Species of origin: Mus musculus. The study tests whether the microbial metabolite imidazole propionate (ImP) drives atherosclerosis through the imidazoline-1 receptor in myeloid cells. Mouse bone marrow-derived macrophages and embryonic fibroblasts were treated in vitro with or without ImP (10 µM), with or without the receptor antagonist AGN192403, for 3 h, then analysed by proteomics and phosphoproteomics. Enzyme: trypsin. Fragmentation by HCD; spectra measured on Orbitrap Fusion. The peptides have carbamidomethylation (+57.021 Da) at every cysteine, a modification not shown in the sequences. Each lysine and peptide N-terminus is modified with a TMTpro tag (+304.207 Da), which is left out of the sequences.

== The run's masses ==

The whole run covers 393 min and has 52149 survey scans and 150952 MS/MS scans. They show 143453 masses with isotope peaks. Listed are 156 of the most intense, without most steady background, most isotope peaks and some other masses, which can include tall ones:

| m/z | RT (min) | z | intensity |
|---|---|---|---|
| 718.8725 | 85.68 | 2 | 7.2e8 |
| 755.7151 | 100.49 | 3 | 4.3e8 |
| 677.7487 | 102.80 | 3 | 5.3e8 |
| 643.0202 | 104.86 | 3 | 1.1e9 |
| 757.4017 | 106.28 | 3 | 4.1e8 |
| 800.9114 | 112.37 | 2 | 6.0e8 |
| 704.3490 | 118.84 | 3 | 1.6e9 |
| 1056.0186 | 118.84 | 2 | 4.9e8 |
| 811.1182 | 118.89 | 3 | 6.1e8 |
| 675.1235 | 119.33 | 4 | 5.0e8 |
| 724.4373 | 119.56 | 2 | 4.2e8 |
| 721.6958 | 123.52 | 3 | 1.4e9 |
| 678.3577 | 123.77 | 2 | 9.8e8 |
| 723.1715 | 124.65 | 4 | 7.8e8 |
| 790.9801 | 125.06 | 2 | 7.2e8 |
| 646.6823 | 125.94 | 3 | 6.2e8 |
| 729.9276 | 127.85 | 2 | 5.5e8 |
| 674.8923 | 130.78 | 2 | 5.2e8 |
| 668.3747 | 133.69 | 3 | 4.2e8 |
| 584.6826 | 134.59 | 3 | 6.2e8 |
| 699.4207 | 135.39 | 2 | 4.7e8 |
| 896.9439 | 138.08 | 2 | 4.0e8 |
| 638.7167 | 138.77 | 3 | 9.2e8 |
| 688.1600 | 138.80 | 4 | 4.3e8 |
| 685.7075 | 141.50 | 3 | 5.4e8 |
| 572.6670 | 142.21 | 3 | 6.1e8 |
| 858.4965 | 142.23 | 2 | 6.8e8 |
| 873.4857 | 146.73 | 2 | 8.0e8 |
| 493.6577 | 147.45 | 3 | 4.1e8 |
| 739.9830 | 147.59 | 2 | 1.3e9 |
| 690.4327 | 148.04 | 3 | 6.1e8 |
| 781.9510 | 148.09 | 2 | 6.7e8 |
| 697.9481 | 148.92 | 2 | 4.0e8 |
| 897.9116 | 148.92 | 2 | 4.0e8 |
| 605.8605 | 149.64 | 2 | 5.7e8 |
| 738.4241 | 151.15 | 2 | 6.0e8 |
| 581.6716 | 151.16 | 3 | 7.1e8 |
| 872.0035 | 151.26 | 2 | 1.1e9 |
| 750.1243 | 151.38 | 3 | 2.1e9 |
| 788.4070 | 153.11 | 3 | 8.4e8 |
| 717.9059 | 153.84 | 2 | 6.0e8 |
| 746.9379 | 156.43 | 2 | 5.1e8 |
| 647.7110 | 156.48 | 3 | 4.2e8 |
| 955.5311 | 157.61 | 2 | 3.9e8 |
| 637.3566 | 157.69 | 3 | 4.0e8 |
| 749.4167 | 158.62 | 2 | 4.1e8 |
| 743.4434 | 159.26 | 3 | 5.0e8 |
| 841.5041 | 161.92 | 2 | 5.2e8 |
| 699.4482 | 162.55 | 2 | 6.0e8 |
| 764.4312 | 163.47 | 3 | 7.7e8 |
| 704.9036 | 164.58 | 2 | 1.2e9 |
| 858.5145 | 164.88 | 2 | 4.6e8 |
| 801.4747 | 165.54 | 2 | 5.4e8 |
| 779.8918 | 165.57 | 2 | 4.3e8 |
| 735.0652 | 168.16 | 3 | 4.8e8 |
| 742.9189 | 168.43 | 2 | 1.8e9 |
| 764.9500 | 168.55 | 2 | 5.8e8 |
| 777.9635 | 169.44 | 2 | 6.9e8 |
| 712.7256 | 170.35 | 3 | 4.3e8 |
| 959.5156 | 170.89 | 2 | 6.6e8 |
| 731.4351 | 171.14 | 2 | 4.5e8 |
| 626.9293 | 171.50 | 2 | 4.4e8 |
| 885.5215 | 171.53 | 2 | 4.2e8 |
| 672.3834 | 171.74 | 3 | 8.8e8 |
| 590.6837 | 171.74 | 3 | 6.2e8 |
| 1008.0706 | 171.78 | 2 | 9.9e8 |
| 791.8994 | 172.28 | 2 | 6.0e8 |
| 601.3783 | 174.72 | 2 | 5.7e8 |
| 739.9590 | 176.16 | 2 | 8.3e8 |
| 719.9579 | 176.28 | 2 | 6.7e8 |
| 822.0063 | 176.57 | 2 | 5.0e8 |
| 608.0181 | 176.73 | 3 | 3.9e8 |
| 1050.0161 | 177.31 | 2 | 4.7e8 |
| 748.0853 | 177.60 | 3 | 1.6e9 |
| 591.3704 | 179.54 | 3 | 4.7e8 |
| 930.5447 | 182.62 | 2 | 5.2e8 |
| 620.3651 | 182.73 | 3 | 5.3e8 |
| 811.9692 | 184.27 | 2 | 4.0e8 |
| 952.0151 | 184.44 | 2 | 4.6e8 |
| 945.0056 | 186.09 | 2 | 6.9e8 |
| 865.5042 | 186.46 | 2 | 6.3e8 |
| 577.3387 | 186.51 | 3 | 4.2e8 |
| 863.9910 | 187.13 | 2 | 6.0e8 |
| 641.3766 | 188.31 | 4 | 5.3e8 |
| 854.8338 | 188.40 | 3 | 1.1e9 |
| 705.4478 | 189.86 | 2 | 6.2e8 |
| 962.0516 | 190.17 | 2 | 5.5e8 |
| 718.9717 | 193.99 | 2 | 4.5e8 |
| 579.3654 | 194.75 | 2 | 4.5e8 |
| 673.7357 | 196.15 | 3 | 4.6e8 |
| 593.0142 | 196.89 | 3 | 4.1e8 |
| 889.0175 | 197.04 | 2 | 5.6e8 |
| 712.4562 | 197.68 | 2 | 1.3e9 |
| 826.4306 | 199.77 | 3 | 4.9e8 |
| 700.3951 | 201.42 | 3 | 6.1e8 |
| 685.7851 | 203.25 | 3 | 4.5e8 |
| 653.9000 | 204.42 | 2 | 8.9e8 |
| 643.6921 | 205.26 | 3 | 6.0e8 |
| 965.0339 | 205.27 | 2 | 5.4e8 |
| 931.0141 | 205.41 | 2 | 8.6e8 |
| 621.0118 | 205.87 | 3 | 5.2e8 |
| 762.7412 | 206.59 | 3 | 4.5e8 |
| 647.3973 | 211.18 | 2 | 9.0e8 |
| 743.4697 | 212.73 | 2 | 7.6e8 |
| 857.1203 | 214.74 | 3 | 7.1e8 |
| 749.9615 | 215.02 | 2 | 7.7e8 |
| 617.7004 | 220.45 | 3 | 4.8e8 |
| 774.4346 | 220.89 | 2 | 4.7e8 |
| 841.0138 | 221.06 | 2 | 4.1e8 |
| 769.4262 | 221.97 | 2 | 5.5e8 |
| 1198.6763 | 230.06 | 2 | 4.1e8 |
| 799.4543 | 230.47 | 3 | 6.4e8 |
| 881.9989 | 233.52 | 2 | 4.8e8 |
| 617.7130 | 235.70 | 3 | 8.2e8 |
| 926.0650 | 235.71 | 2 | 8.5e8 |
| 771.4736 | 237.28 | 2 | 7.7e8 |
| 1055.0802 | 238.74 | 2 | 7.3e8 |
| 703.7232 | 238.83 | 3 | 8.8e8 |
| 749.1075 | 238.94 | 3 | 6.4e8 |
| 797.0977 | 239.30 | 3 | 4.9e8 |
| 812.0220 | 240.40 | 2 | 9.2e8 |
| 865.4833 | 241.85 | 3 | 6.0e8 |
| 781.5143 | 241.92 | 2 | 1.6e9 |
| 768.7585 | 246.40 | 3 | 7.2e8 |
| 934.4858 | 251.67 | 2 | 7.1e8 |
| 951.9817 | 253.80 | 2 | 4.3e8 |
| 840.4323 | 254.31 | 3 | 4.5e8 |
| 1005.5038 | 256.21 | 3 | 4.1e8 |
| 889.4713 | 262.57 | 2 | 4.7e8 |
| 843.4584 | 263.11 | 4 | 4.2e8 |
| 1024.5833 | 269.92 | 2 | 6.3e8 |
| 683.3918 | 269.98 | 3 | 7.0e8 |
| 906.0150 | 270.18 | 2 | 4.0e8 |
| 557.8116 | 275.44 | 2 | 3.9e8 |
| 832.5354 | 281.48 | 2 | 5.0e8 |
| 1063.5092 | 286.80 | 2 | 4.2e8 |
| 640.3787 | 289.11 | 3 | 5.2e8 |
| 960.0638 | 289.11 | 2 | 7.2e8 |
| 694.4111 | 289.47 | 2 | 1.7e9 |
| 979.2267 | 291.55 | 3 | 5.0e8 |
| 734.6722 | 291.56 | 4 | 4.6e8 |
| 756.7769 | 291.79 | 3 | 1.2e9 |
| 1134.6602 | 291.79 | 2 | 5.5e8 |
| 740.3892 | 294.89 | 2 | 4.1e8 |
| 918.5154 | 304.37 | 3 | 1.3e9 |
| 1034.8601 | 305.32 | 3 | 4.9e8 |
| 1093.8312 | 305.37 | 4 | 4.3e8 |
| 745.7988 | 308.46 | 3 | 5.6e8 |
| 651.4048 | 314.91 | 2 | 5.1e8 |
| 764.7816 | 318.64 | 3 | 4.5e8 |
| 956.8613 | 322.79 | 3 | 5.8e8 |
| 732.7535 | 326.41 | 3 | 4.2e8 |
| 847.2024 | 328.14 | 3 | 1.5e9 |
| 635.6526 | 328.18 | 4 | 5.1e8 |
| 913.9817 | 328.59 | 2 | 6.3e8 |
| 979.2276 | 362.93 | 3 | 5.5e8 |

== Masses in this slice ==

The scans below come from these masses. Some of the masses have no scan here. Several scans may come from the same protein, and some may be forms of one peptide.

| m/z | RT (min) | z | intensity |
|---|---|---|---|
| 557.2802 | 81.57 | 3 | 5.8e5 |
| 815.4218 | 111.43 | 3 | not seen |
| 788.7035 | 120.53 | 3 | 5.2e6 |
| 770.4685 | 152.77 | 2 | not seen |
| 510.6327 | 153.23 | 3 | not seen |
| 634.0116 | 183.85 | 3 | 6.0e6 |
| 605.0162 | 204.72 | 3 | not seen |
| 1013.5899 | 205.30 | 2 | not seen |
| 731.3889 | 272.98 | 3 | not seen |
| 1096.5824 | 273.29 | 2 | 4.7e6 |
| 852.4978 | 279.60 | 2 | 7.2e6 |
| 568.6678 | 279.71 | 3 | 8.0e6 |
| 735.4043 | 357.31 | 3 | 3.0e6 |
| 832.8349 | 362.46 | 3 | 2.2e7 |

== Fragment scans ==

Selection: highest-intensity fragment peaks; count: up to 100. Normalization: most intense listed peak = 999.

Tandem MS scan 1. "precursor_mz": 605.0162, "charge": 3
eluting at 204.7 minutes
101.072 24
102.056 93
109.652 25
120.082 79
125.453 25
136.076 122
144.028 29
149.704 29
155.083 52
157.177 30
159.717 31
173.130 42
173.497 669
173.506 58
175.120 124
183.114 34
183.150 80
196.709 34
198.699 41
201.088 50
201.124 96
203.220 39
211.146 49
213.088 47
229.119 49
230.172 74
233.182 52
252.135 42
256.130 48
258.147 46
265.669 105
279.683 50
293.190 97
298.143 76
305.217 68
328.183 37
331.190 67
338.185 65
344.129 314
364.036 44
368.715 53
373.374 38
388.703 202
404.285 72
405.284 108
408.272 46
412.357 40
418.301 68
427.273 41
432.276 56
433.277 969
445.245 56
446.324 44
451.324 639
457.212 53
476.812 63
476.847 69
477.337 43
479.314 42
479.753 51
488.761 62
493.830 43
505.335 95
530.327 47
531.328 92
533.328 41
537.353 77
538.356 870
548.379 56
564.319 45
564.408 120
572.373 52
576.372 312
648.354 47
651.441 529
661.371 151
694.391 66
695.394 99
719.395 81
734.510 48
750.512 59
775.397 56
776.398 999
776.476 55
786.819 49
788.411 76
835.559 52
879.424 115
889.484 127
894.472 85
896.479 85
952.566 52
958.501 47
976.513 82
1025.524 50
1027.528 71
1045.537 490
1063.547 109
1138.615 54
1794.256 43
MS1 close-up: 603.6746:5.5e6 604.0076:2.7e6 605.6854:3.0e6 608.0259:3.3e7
Sequence: QPMDLSSVISK
Confidence: very high
From: ATPase family AAA domain-containing protein 2 (Atad2, Q8CDM1)
Explained peaks: 101.072 is immonium Q; 173.130 is internal-LS-CO; 183.114 is internal-LS-H2O; 201.124 is internal-LS; 229.119 is internal-DL; 305.217 is cleaved tag; 344.129 is internal-PMD; 405.284 is a(1); 433.277 is b(1); 451.324 is y(1); 457.212 is internal-PMDL; 530.327 is b(2); 538.356 is y(2); 651.441 is y(3); 661.371 is b(3); 750.512 is y(4); 776.398 is b(4); 889.484 is b(5); 958.501 is b(6)-H2O; 976.513 is b(6); 1045.537 is b(7)-H2O; 1063.547 is b(7)
Another precursor seems to contribute: VTAPLEAEYSGLVR, 3+, precursor 603.67. Ions: 175.120 is y(1); 505.335 is b(2); 531.328 is y(5); 576.372 is b(3); 694.391 is y(6); 894.472 is y(8)

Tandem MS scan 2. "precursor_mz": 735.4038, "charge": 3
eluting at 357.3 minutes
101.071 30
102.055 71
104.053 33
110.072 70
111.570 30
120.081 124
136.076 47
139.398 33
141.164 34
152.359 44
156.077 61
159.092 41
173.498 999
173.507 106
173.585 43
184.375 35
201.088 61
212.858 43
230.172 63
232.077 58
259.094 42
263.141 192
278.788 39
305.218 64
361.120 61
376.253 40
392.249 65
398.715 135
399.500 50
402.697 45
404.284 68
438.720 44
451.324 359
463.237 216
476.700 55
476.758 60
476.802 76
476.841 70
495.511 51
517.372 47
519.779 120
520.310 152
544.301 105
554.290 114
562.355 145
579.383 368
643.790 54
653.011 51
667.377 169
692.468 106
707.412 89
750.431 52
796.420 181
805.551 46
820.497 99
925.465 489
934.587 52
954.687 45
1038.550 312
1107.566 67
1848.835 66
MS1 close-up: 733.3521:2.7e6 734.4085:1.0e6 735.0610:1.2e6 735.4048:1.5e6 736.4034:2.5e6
Sequence: SQFEELCAELLQK isolated at M+1
Confidence: high
From: Heat shock protein 105 kDa (Hsph1, Q61699)
Explained peaks: 101.071 is immonium Q; 102.055 is immonium E; 120.081 is immonium F; 305.218 is cleaved tag; 361.120 is internal-CAE; 392.249 is b(1); 451.324 is y(1); 520.310 is b(2); 562.355 is y(2)-NH3; 579.383 is y(2); 667.377 is b(3); 692.468 is y(3); 796.420 is b(4); 805.551 is y(4); 925.465 is b(5); 934.587 is y(5); 1038.550 is b(6)

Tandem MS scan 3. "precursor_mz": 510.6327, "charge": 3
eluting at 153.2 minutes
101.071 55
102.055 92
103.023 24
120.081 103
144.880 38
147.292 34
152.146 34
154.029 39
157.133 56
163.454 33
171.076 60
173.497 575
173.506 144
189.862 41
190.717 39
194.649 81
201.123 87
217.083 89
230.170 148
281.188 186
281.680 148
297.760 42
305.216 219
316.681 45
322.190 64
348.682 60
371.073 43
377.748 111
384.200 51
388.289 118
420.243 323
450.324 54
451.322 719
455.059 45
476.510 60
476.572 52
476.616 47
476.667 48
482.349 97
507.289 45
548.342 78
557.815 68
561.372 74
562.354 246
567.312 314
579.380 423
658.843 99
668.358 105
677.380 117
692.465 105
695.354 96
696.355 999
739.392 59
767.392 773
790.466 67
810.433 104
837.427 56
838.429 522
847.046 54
Sequence: DFEAALQK
Confidence: very high
From: ATPase family AAA domain-containing protein 2 (Atad2, Q8CDM1)
Explained peaks: 101.071 is immonium Q; 102.055 is immonium E; 120.081 is immonium F; 281.680 is y(2)-NH3 2+; 305.216 is cleaved tag; 420.243 is b(1); 451.322 is y(1); 561.372 is y(2)-H2O; 562.354 is y(2)-NH3; 567.312 is b(2); 579.380 is y(2); 668.358 is a(3); 692.465 is y(3); 696.355 is b(3); 767.392 is b(4); 810.433 is a(5); 838.429 is b(5)

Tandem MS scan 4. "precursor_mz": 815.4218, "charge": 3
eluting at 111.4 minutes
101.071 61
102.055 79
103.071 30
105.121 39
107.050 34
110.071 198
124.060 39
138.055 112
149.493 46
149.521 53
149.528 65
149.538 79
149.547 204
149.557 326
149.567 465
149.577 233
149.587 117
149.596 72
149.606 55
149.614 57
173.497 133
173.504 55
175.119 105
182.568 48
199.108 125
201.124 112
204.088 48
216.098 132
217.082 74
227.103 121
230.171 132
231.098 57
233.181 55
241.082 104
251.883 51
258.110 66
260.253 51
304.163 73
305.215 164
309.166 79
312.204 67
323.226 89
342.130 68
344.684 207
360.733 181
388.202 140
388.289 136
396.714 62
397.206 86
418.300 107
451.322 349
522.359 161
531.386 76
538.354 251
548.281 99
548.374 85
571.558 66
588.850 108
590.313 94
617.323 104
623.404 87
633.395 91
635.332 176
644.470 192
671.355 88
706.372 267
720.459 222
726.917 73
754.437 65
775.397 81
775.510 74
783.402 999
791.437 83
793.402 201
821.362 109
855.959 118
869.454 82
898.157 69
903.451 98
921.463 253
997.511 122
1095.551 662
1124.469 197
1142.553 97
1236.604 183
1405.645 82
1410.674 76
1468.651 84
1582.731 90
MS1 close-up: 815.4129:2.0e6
Sequence: GDASASQVTDIPEDSESK
Confidence: high
From: ATPase family AAA domain-containing protein 2 (Atad2, Q8CDM1)
Explained peaks: 101.071 is immonium Q; 102.055 is immonium E; 305.215 is cleaved tag; 342.130 is internal-PED; 451.322 is y(1); 538.354 is y(2); 548.281 is y(7) 2+; 617.323 is b(4)-H2O; 635.332 is b(4); 706.372 is b(5); 754.437 is y(4); 775.397 is b(6)-H2O; 793.402 is b(6); 869.454 is y(5); 903.451 is b(7)-H2O; 921.463 is b(7); 1095.551 is y(7); 1236.604 is b(10)

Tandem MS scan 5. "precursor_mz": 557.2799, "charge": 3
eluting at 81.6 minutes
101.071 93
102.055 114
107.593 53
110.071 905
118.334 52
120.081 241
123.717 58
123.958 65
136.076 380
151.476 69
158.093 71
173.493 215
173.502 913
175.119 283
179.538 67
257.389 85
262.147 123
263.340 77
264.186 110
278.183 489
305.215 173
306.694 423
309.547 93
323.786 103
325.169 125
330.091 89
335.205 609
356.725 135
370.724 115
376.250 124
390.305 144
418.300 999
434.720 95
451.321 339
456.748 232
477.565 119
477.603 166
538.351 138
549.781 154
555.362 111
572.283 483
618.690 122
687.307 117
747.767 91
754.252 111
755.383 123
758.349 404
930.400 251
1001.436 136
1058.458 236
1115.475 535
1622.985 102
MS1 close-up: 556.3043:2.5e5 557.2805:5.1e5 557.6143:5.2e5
Sequence: LHGGAGDADFSYR
Confidence: very high
From: Chloride channel CLIC-like protein 1 (Clcc1, Q99LI2)
Explained peaks: 110.071 is immonium H; 120.081 is immonium F; 136.076 is immonium Y; 158.093 is y(1)-NH3; 175.119 is y(1); 278.183 is b(2) 2+; 305.215 is cleaved tag; 306.694 is b(3) 2+; 335.205 is b(4) 2+; 370.724 is b(5) 2+; 390.305 is a(1); 418.300 is b(1); 456.748 is b(7) 2+; 549.781 is b(9) 2+; 555.362 is b(2); 572.283 is y(4); 687.307 is y(5); 758.349 is y(6); 930.400 is y(8); 1001.436 is y(9); 1058.458 is y(10); 1115.475 is y(11)

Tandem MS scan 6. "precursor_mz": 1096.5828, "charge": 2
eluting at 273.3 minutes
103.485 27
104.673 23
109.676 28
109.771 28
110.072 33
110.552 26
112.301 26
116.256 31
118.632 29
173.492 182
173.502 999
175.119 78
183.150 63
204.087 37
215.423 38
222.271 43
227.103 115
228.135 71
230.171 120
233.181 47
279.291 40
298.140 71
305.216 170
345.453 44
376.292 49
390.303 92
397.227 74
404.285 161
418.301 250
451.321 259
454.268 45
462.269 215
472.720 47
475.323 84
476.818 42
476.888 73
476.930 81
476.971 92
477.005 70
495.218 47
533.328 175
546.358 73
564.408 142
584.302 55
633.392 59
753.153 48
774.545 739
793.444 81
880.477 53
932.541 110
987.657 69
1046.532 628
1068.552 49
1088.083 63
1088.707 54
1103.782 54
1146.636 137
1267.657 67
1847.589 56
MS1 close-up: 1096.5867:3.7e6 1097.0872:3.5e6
Sequence: IGASLADVDPMQLDTSVR
Confidence: high
From: ATPase family AAA domain-containing protein 2 (Atad2, Q8CDM1)
Explained peaks: 175.119 is y(1); 305.216 is cleaved tag; 390.303 is a(1); 418.301 is b(1); 462.269 is y(4); 475.323 is b(2); 546.358 is b(3); 633.392 is b(4); 932.541 is b(7); 1046.532 is y(9); 1146.636 is b(9)

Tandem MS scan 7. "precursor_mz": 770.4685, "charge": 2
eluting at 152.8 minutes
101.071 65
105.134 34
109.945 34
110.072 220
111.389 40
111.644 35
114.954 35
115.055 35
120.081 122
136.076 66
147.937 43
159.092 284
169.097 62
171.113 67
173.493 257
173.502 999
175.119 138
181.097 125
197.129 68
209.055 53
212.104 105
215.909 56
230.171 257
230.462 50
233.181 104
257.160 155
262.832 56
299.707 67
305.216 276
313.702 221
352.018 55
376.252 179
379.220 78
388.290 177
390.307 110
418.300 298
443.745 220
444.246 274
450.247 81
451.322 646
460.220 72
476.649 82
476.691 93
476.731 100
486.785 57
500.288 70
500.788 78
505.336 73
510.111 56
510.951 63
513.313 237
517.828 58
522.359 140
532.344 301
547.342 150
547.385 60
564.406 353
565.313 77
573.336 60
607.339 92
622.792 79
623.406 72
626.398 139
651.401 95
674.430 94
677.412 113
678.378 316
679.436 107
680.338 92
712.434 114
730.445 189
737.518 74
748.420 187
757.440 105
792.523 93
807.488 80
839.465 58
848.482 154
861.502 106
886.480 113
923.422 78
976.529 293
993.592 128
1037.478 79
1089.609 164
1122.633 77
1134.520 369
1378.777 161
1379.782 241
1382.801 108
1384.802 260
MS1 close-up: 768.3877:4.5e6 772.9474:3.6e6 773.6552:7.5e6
Sequence: LESNIDLK
Confidence: very high
From: ATPase family AAA domain-containing protein 2 (Atad2, Q8CDM1)
Explained peaks: 305.216 is cleaved tag; 390.307 is a(1); 418.300 is b(1); 451.322 is y(1); 547.342 is b(2); 547.385 is y(2)-NH3; 564.406 is y(2); 679.436 is y(3); 748.420 is b(4); 792.523 is y(4); 861.502 is b(5); 976.529 is b(6); 993.592 is y(6); 1089.609 is b(7); 1122.633 is y(7)

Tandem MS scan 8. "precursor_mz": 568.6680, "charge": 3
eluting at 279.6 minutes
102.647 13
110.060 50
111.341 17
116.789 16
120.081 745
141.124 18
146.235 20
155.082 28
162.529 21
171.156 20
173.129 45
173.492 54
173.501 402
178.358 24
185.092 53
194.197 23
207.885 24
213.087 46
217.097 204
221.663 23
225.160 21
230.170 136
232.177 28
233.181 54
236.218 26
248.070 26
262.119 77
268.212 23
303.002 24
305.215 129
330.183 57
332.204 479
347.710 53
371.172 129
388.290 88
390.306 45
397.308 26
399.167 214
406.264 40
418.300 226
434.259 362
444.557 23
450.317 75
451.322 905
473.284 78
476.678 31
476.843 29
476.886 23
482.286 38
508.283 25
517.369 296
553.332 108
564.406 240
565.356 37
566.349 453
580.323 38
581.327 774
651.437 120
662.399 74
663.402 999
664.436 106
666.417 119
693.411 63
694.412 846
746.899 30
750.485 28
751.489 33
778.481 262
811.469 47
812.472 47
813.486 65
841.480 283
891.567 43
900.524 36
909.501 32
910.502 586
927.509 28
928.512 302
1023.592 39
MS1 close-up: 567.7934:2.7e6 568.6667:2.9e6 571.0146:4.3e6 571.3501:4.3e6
Sequence: EFLFSLPDK
Confidence: very high
From: ATPase family AAA domain-containing protein 2 (Atad2, Q8CDM1)
Explained peaks: 120.081 is immonium F; 185.092 is internal-PD-CO; 213.087 is internal-PD; 305.215 is cleaved tag; 332.204 is y(3) 2+; 406.264 is a(1); 434.259 is b(1); 451.322 is y(1); 553.332 is a(2); 566.349 is y(2); 581.327 is b(2); 663.402 is y(3); 666.417 is a(3); 694.412 is b(3); 813.486 is a(4); 841.480 is b(4); 900.524 is a(5); 910.502 is b(5)-H2O; 928.512 is b(5); 1023.592 is b(6)-H2O

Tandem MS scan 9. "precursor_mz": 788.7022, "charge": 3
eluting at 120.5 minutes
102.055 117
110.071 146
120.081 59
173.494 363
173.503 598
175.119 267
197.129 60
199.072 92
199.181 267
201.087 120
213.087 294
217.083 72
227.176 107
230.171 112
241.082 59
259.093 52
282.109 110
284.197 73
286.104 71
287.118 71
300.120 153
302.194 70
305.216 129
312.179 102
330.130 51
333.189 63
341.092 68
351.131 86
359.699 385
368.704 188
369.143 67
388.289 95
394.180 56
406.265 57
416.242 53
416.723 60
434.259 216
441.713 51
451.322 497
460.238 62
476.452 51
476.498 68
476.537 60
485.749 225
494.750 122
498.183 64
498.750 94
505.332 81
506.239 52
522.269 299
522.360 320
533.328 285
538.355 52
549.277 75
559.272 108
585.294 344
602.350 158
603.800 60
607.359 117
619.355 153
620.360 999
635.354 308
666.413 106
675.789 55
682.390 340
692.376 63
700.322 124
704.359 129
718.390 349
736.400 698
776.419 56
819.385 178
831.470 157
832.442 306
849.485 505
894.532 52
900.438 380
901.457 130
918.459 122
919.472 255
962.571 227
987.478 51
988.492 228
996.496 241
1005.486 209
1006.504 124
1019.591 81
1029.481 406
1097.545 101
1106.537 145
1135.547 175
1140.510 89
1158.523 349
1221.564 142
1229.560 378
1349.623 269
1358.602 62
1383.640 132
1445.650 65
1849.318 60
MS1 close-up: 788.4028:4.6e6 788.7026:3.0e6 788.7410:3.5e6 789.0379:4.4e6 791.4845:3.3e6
Sequence: EVSPDSSEAEELSDCLHR
Confidence: very high
From: Chloride channel CLIC-like protein 1 (Clcc1, Q99LI2)
Explained peaks: 102.055 is immonium E; 110.071 is immonium H; 175.119 is y(1); 282.109 is internal-SPD-H2O; 300.120 is internal-SPD; 305.216 is cleaved tag; 312.179 is y(2); 330.130 is internal-EAE; 394.180 is y(6) 2+; 406.265 is a(1); 434.259 is b(1); 441.713 is y(7)-H2O 2+; 505.332 is a(2); 506.239 is y(8)-H2O 2+; 533.328 is b(2); 585.294 is y(4); 602.350 is b(3)-H2O; 620.360 is b(3); 700.322 is y(5); 832.442 is b(5); 900.438 is y(7); 901.457 is b(6)-H2O; 919.472 is b(6); 988.492 is b(7)-H2O; 1006.504 is b(7); 1029.481 is y(8); 1135.547 is b(8); 1140.510 is y(9)-H2O; 1158.523 is y(9); 1229.560 is y(10); 1358.602 is y(11)
Another precursor seems to contribute: GCITIIGGGDTATCCAK, 3+, precursor 788.40. Ions: 451.322 is y(1); 522.269 is b(2); 522.360 is y(2); 635.354 is b(3); 682.390 is y(3); 736.400 is b(4); 849.485 is b(5); 962.571 is b(6); 1019.591 is b(7)

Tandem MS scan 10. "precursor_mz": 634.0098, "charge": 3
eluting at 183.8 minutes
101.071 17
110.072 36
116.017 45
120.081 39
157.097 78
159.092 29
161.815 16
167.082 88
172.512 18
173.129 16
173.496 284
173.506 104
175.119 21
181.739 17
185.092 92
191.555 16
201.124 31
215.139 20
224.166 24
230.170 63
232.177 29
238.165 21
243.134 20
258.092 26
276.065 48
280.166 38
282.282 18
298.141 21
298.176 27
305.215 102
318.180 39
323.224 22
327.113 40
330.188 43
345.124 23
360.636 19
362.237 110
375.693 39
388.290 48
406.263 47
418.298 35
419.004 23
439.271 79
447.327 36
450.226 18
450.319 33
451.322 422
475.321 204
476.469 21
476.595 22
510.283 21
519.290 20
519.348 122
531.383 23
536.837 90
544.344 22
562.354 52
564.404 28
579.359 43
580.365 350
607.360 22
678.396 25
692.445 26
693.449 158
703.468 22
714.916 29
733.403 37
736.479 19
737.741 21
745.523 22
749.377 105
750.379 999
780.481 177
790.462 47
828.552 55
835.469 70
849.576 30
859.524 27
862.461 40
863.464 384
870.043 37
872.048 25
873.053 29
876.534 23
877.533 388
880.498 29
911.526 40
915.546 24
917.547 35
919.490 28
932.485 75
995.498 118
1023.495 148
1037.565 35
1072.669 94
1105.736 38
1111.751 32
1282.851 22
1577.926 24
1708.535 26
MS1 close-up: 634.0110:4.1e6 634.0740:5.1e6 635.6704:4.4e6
Sequence: GLCDLCPSLEK
Confidence: very high
From: PRA1 family protein (Gm45208, A0A140LJ36)
Explained peaks: 157.097 is internal-PS-CO; 167.082 is internal-PS-H2O; 173.129 is internal-SL-CO; 185.092 is internal-PS; 201.124 is internal-SL; 215.139 is internal-LE-CO; 243.134 is internal-LE; 258.092 is internal-CP; 276.065 is internal-CD; 280.166 is internal-PSL-H2O; 298.176 is internal-PSL; 305.215 is cleaved tag; 327.113 is internal-CPS-H2O; 345.124 is internal-CPS; 362.237 is b(1); 439.271 is y(5) 2+; 447.327 is a(2); 451.322 is y(1); 475.321 is b(2); 510.283 is y(6)-H2O 2+; 519.290 is y(6) 2+; 562.354 is y(2)-H2O; 580.365 is y(2); 607.360 is a(3); 693.449 is y(3); 750.379 is b(4); 780.481 is y(4); 835.469 is a(5); 859.524 is y(5)-H2O; 863.464 is b(5); 877.533 is y(5); 995.498 is a(6); 1023.495 is b(6); 1037.565 is y(6)

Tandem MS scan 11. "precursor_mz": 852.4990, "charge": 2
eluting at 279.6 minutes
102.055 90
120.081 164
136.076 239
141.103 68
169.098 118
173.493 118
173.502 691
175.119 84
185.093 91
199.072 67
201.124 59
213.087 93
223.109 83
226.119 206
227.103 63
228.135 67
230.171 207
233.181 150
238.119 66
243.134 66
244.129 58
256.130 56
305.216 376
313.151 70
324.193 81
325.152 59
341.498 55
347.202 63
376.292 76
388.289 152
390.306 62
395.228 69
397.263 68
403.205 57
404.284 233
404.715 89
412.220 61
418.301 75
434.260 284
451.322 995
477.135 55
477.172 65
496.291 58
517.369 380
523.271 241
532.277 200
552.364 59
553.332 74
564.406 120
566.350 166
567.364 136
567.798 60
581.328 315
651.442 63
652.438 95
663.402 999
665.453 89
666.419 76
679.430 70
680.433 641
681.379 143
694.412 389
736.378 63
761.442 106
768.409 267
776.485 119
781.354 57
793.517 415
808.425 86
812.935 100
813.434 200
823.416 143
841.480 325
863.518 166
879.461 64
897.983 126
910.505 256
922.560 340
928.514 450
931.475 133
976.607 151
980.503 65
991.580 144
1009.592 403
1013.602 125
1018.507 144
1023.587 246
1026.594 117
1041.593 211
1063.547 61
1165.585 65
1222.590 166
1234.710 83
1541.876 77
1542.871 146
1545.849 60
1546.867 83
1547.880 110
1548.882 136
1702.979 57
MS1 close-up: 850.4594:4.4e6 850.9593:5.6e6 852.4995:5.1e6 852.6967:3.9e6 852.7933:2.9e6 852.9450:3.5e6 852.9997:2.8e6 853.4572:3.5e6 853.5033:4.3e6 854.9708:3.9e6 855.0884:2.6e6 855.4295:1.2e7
The same neutral mass as scan 8, in a different charge state and at about the same time. Recurring here: scan 8's b(1), b(2), b(3), b(4), b(5), y(1), y(2) and y(3).
Sequence: EFLFSLPDK
Confidence: very high
From: ATPase family AAA domain-containing protein 2 (Atad2, Q8CDM1)
Explained peaks: 102.055 is immonium E; 120.081 is immonium F; 305.216 is cleaved tag; 434.260 is b(1); 451.322 is y(1); 553.332 is a(2); 566.350 is y(2); 581.328 is b(2); 663.402 is y(3); 666.419 is a(3); 694.412 is b(3); 776.485 is y(4); 841.480 is b(4); 863.518 is y(5); 910.505 is b(5)-H2O; 928.514 is b(5); 1013.602 is a(6); 1023.587 is b(6)-H2O; 1041.593 is b(6)

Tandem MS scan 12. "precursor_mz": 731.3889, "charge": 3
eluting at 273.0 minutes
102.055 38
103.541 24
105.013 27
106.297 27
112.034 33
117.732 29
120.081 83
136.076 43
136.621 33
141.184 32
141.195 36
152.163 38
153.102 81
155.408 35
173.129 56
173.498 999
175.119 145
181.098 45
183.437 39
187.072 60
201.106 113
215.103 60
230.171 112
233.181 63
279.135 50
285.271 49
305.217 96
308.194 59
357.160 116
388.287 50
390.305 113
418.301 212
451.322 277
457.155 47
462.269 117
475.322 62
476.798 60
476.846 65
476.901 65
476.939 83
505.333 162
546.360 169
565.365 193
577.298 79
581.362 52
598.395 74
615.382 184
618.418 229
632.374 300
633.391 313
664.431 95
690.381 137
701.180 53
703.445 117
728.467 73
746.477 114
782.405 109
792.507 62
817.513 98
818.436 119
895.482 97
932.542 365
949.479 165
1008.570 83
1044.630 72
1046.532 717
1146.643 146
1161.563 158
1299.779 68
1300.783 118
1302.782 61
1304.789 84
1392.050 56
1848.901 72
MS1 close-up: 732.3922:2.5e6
Same neutral mass as scan 6, at another charge and at about the same time. Shared peaks include scan 6's b(2), b(3), b(4), b(7), b(9), y(1), y(4) and y(9).
Sequence: IGASLADVDPMQLDTSVR
Confidence: very high
From: ATPase family AAA domain-containing protein 2 (Atad2, Q8CDM1)
Explained peaks: 175.119 is y(1); 305.217 is cleaved tag; 357.160 is internal-PMQ; 390.305 is a(1); 418.301 is b(1); 462.269 is y(4); 475.322 is b(2); 546.360 is b(3); 577.298 is y(5); 615.382 is b(4)-H2O; 633.391 is b(4); 690.381 is y(6); 728.467 is b(5)-H2O; 746.477 is b(5); 817.513 is b(6); 818.436 is y(7); 932.542 is b(7); 949.479 is y(8); 1046.532 is y(9); 1146.643 is b(9); 1161.563 is y(10)

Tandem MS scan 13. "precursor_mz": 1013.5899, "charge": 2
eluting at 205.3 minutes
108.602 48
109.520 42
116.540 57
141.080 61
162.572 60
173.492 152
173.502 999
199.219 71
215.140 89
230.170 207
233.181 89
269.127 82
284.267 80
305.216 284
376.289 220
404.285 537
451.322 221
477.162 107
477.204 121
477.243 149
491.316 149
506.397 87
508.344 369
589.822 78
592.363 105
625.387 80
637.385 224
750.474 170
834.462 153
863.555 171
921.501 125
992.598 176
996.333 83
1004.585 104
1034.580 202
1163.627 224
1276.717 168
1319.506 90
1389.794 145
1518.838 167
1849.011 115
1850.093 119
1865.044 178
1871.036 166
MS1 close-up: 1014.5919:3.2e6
Sequence: VIIQEM[Oxidation]LEEIGK
Confidence: low
Next best: VIIQEM[Oxidation]LEIEGK (very low)
From: Pyroglutamyl-peptidase 1-like protein (Pgpep1l, Q9CWB5), if the peptide is right
Explained peaks (first sequence): 305.216 is cleaved tag; 376.289 is a(1); 404.285 is b(1); 451.322 is y(1); 491.316 is y(2)-NH3; 508.344 is y(2); 750.474 is y(4); 992.598 is y(6); 1004.585 is parent-H2O 2+; 1276.717 is b(8); 1518.838 is b(10)

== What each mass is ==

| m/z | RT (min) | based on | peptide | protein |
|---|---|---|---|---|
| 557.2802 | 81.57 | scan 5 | LHGGAGDADFSYR | Clcc1 |
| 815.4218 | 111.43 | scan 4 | GDASASQVTDIPEDSESK | Atad2 |
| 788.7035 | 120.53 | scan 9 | EVSPDSSEAEELSDCLHR | Clcc1 |
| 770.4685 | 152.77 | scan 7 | LESNIDLK | Atad2 |
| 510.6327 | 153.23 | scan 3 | DFEAALQK | Atad2 |
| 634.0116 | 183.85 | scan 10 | GLCDLCPSLEK | PRA1 family protein (A0A140LJ36) |
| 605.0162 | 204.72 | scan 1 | QPMDLSSVISK | Atad2 |
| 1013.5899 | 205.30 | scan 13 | VIIQEM[Oxidation]LEEIGK (uncertain) | Pgpep1l, if the peptide is right |
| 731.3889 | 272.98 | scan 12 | IGASLADVDPMQLDTSVR | Atad2 |
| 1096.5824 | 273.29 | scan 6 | IGASLADVDPMQLDTSVR | Atad2 |
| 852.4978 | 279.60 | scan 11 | EFLFSLPDK | Atad2 |
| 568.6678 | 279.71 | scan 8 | EFLFSLPDK | Atad2 |
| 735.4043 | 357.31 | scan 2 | SQFEELCAELLQK isolated at M+1 | Hsph1 |
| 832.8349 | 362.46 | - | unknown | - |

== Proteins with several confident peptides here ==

- Scans 1, 3, 4, 6, 7, 8, 11 and 12: 6 peptides of ATPase family AAA domain-containing protein 2 (Atad2, Q8CDM1). These scans cover residues 62-79, 248-256, 333-340, 676-686, 881-888 and 921-938 of its 1040 residues.
- Scans 5 and 9: 2 peptides of Chloride channel CLIC-like protein 1 (Clcc1, Q99LI2). These scans cover residues 53-70 and 389-401 of its 539 residues.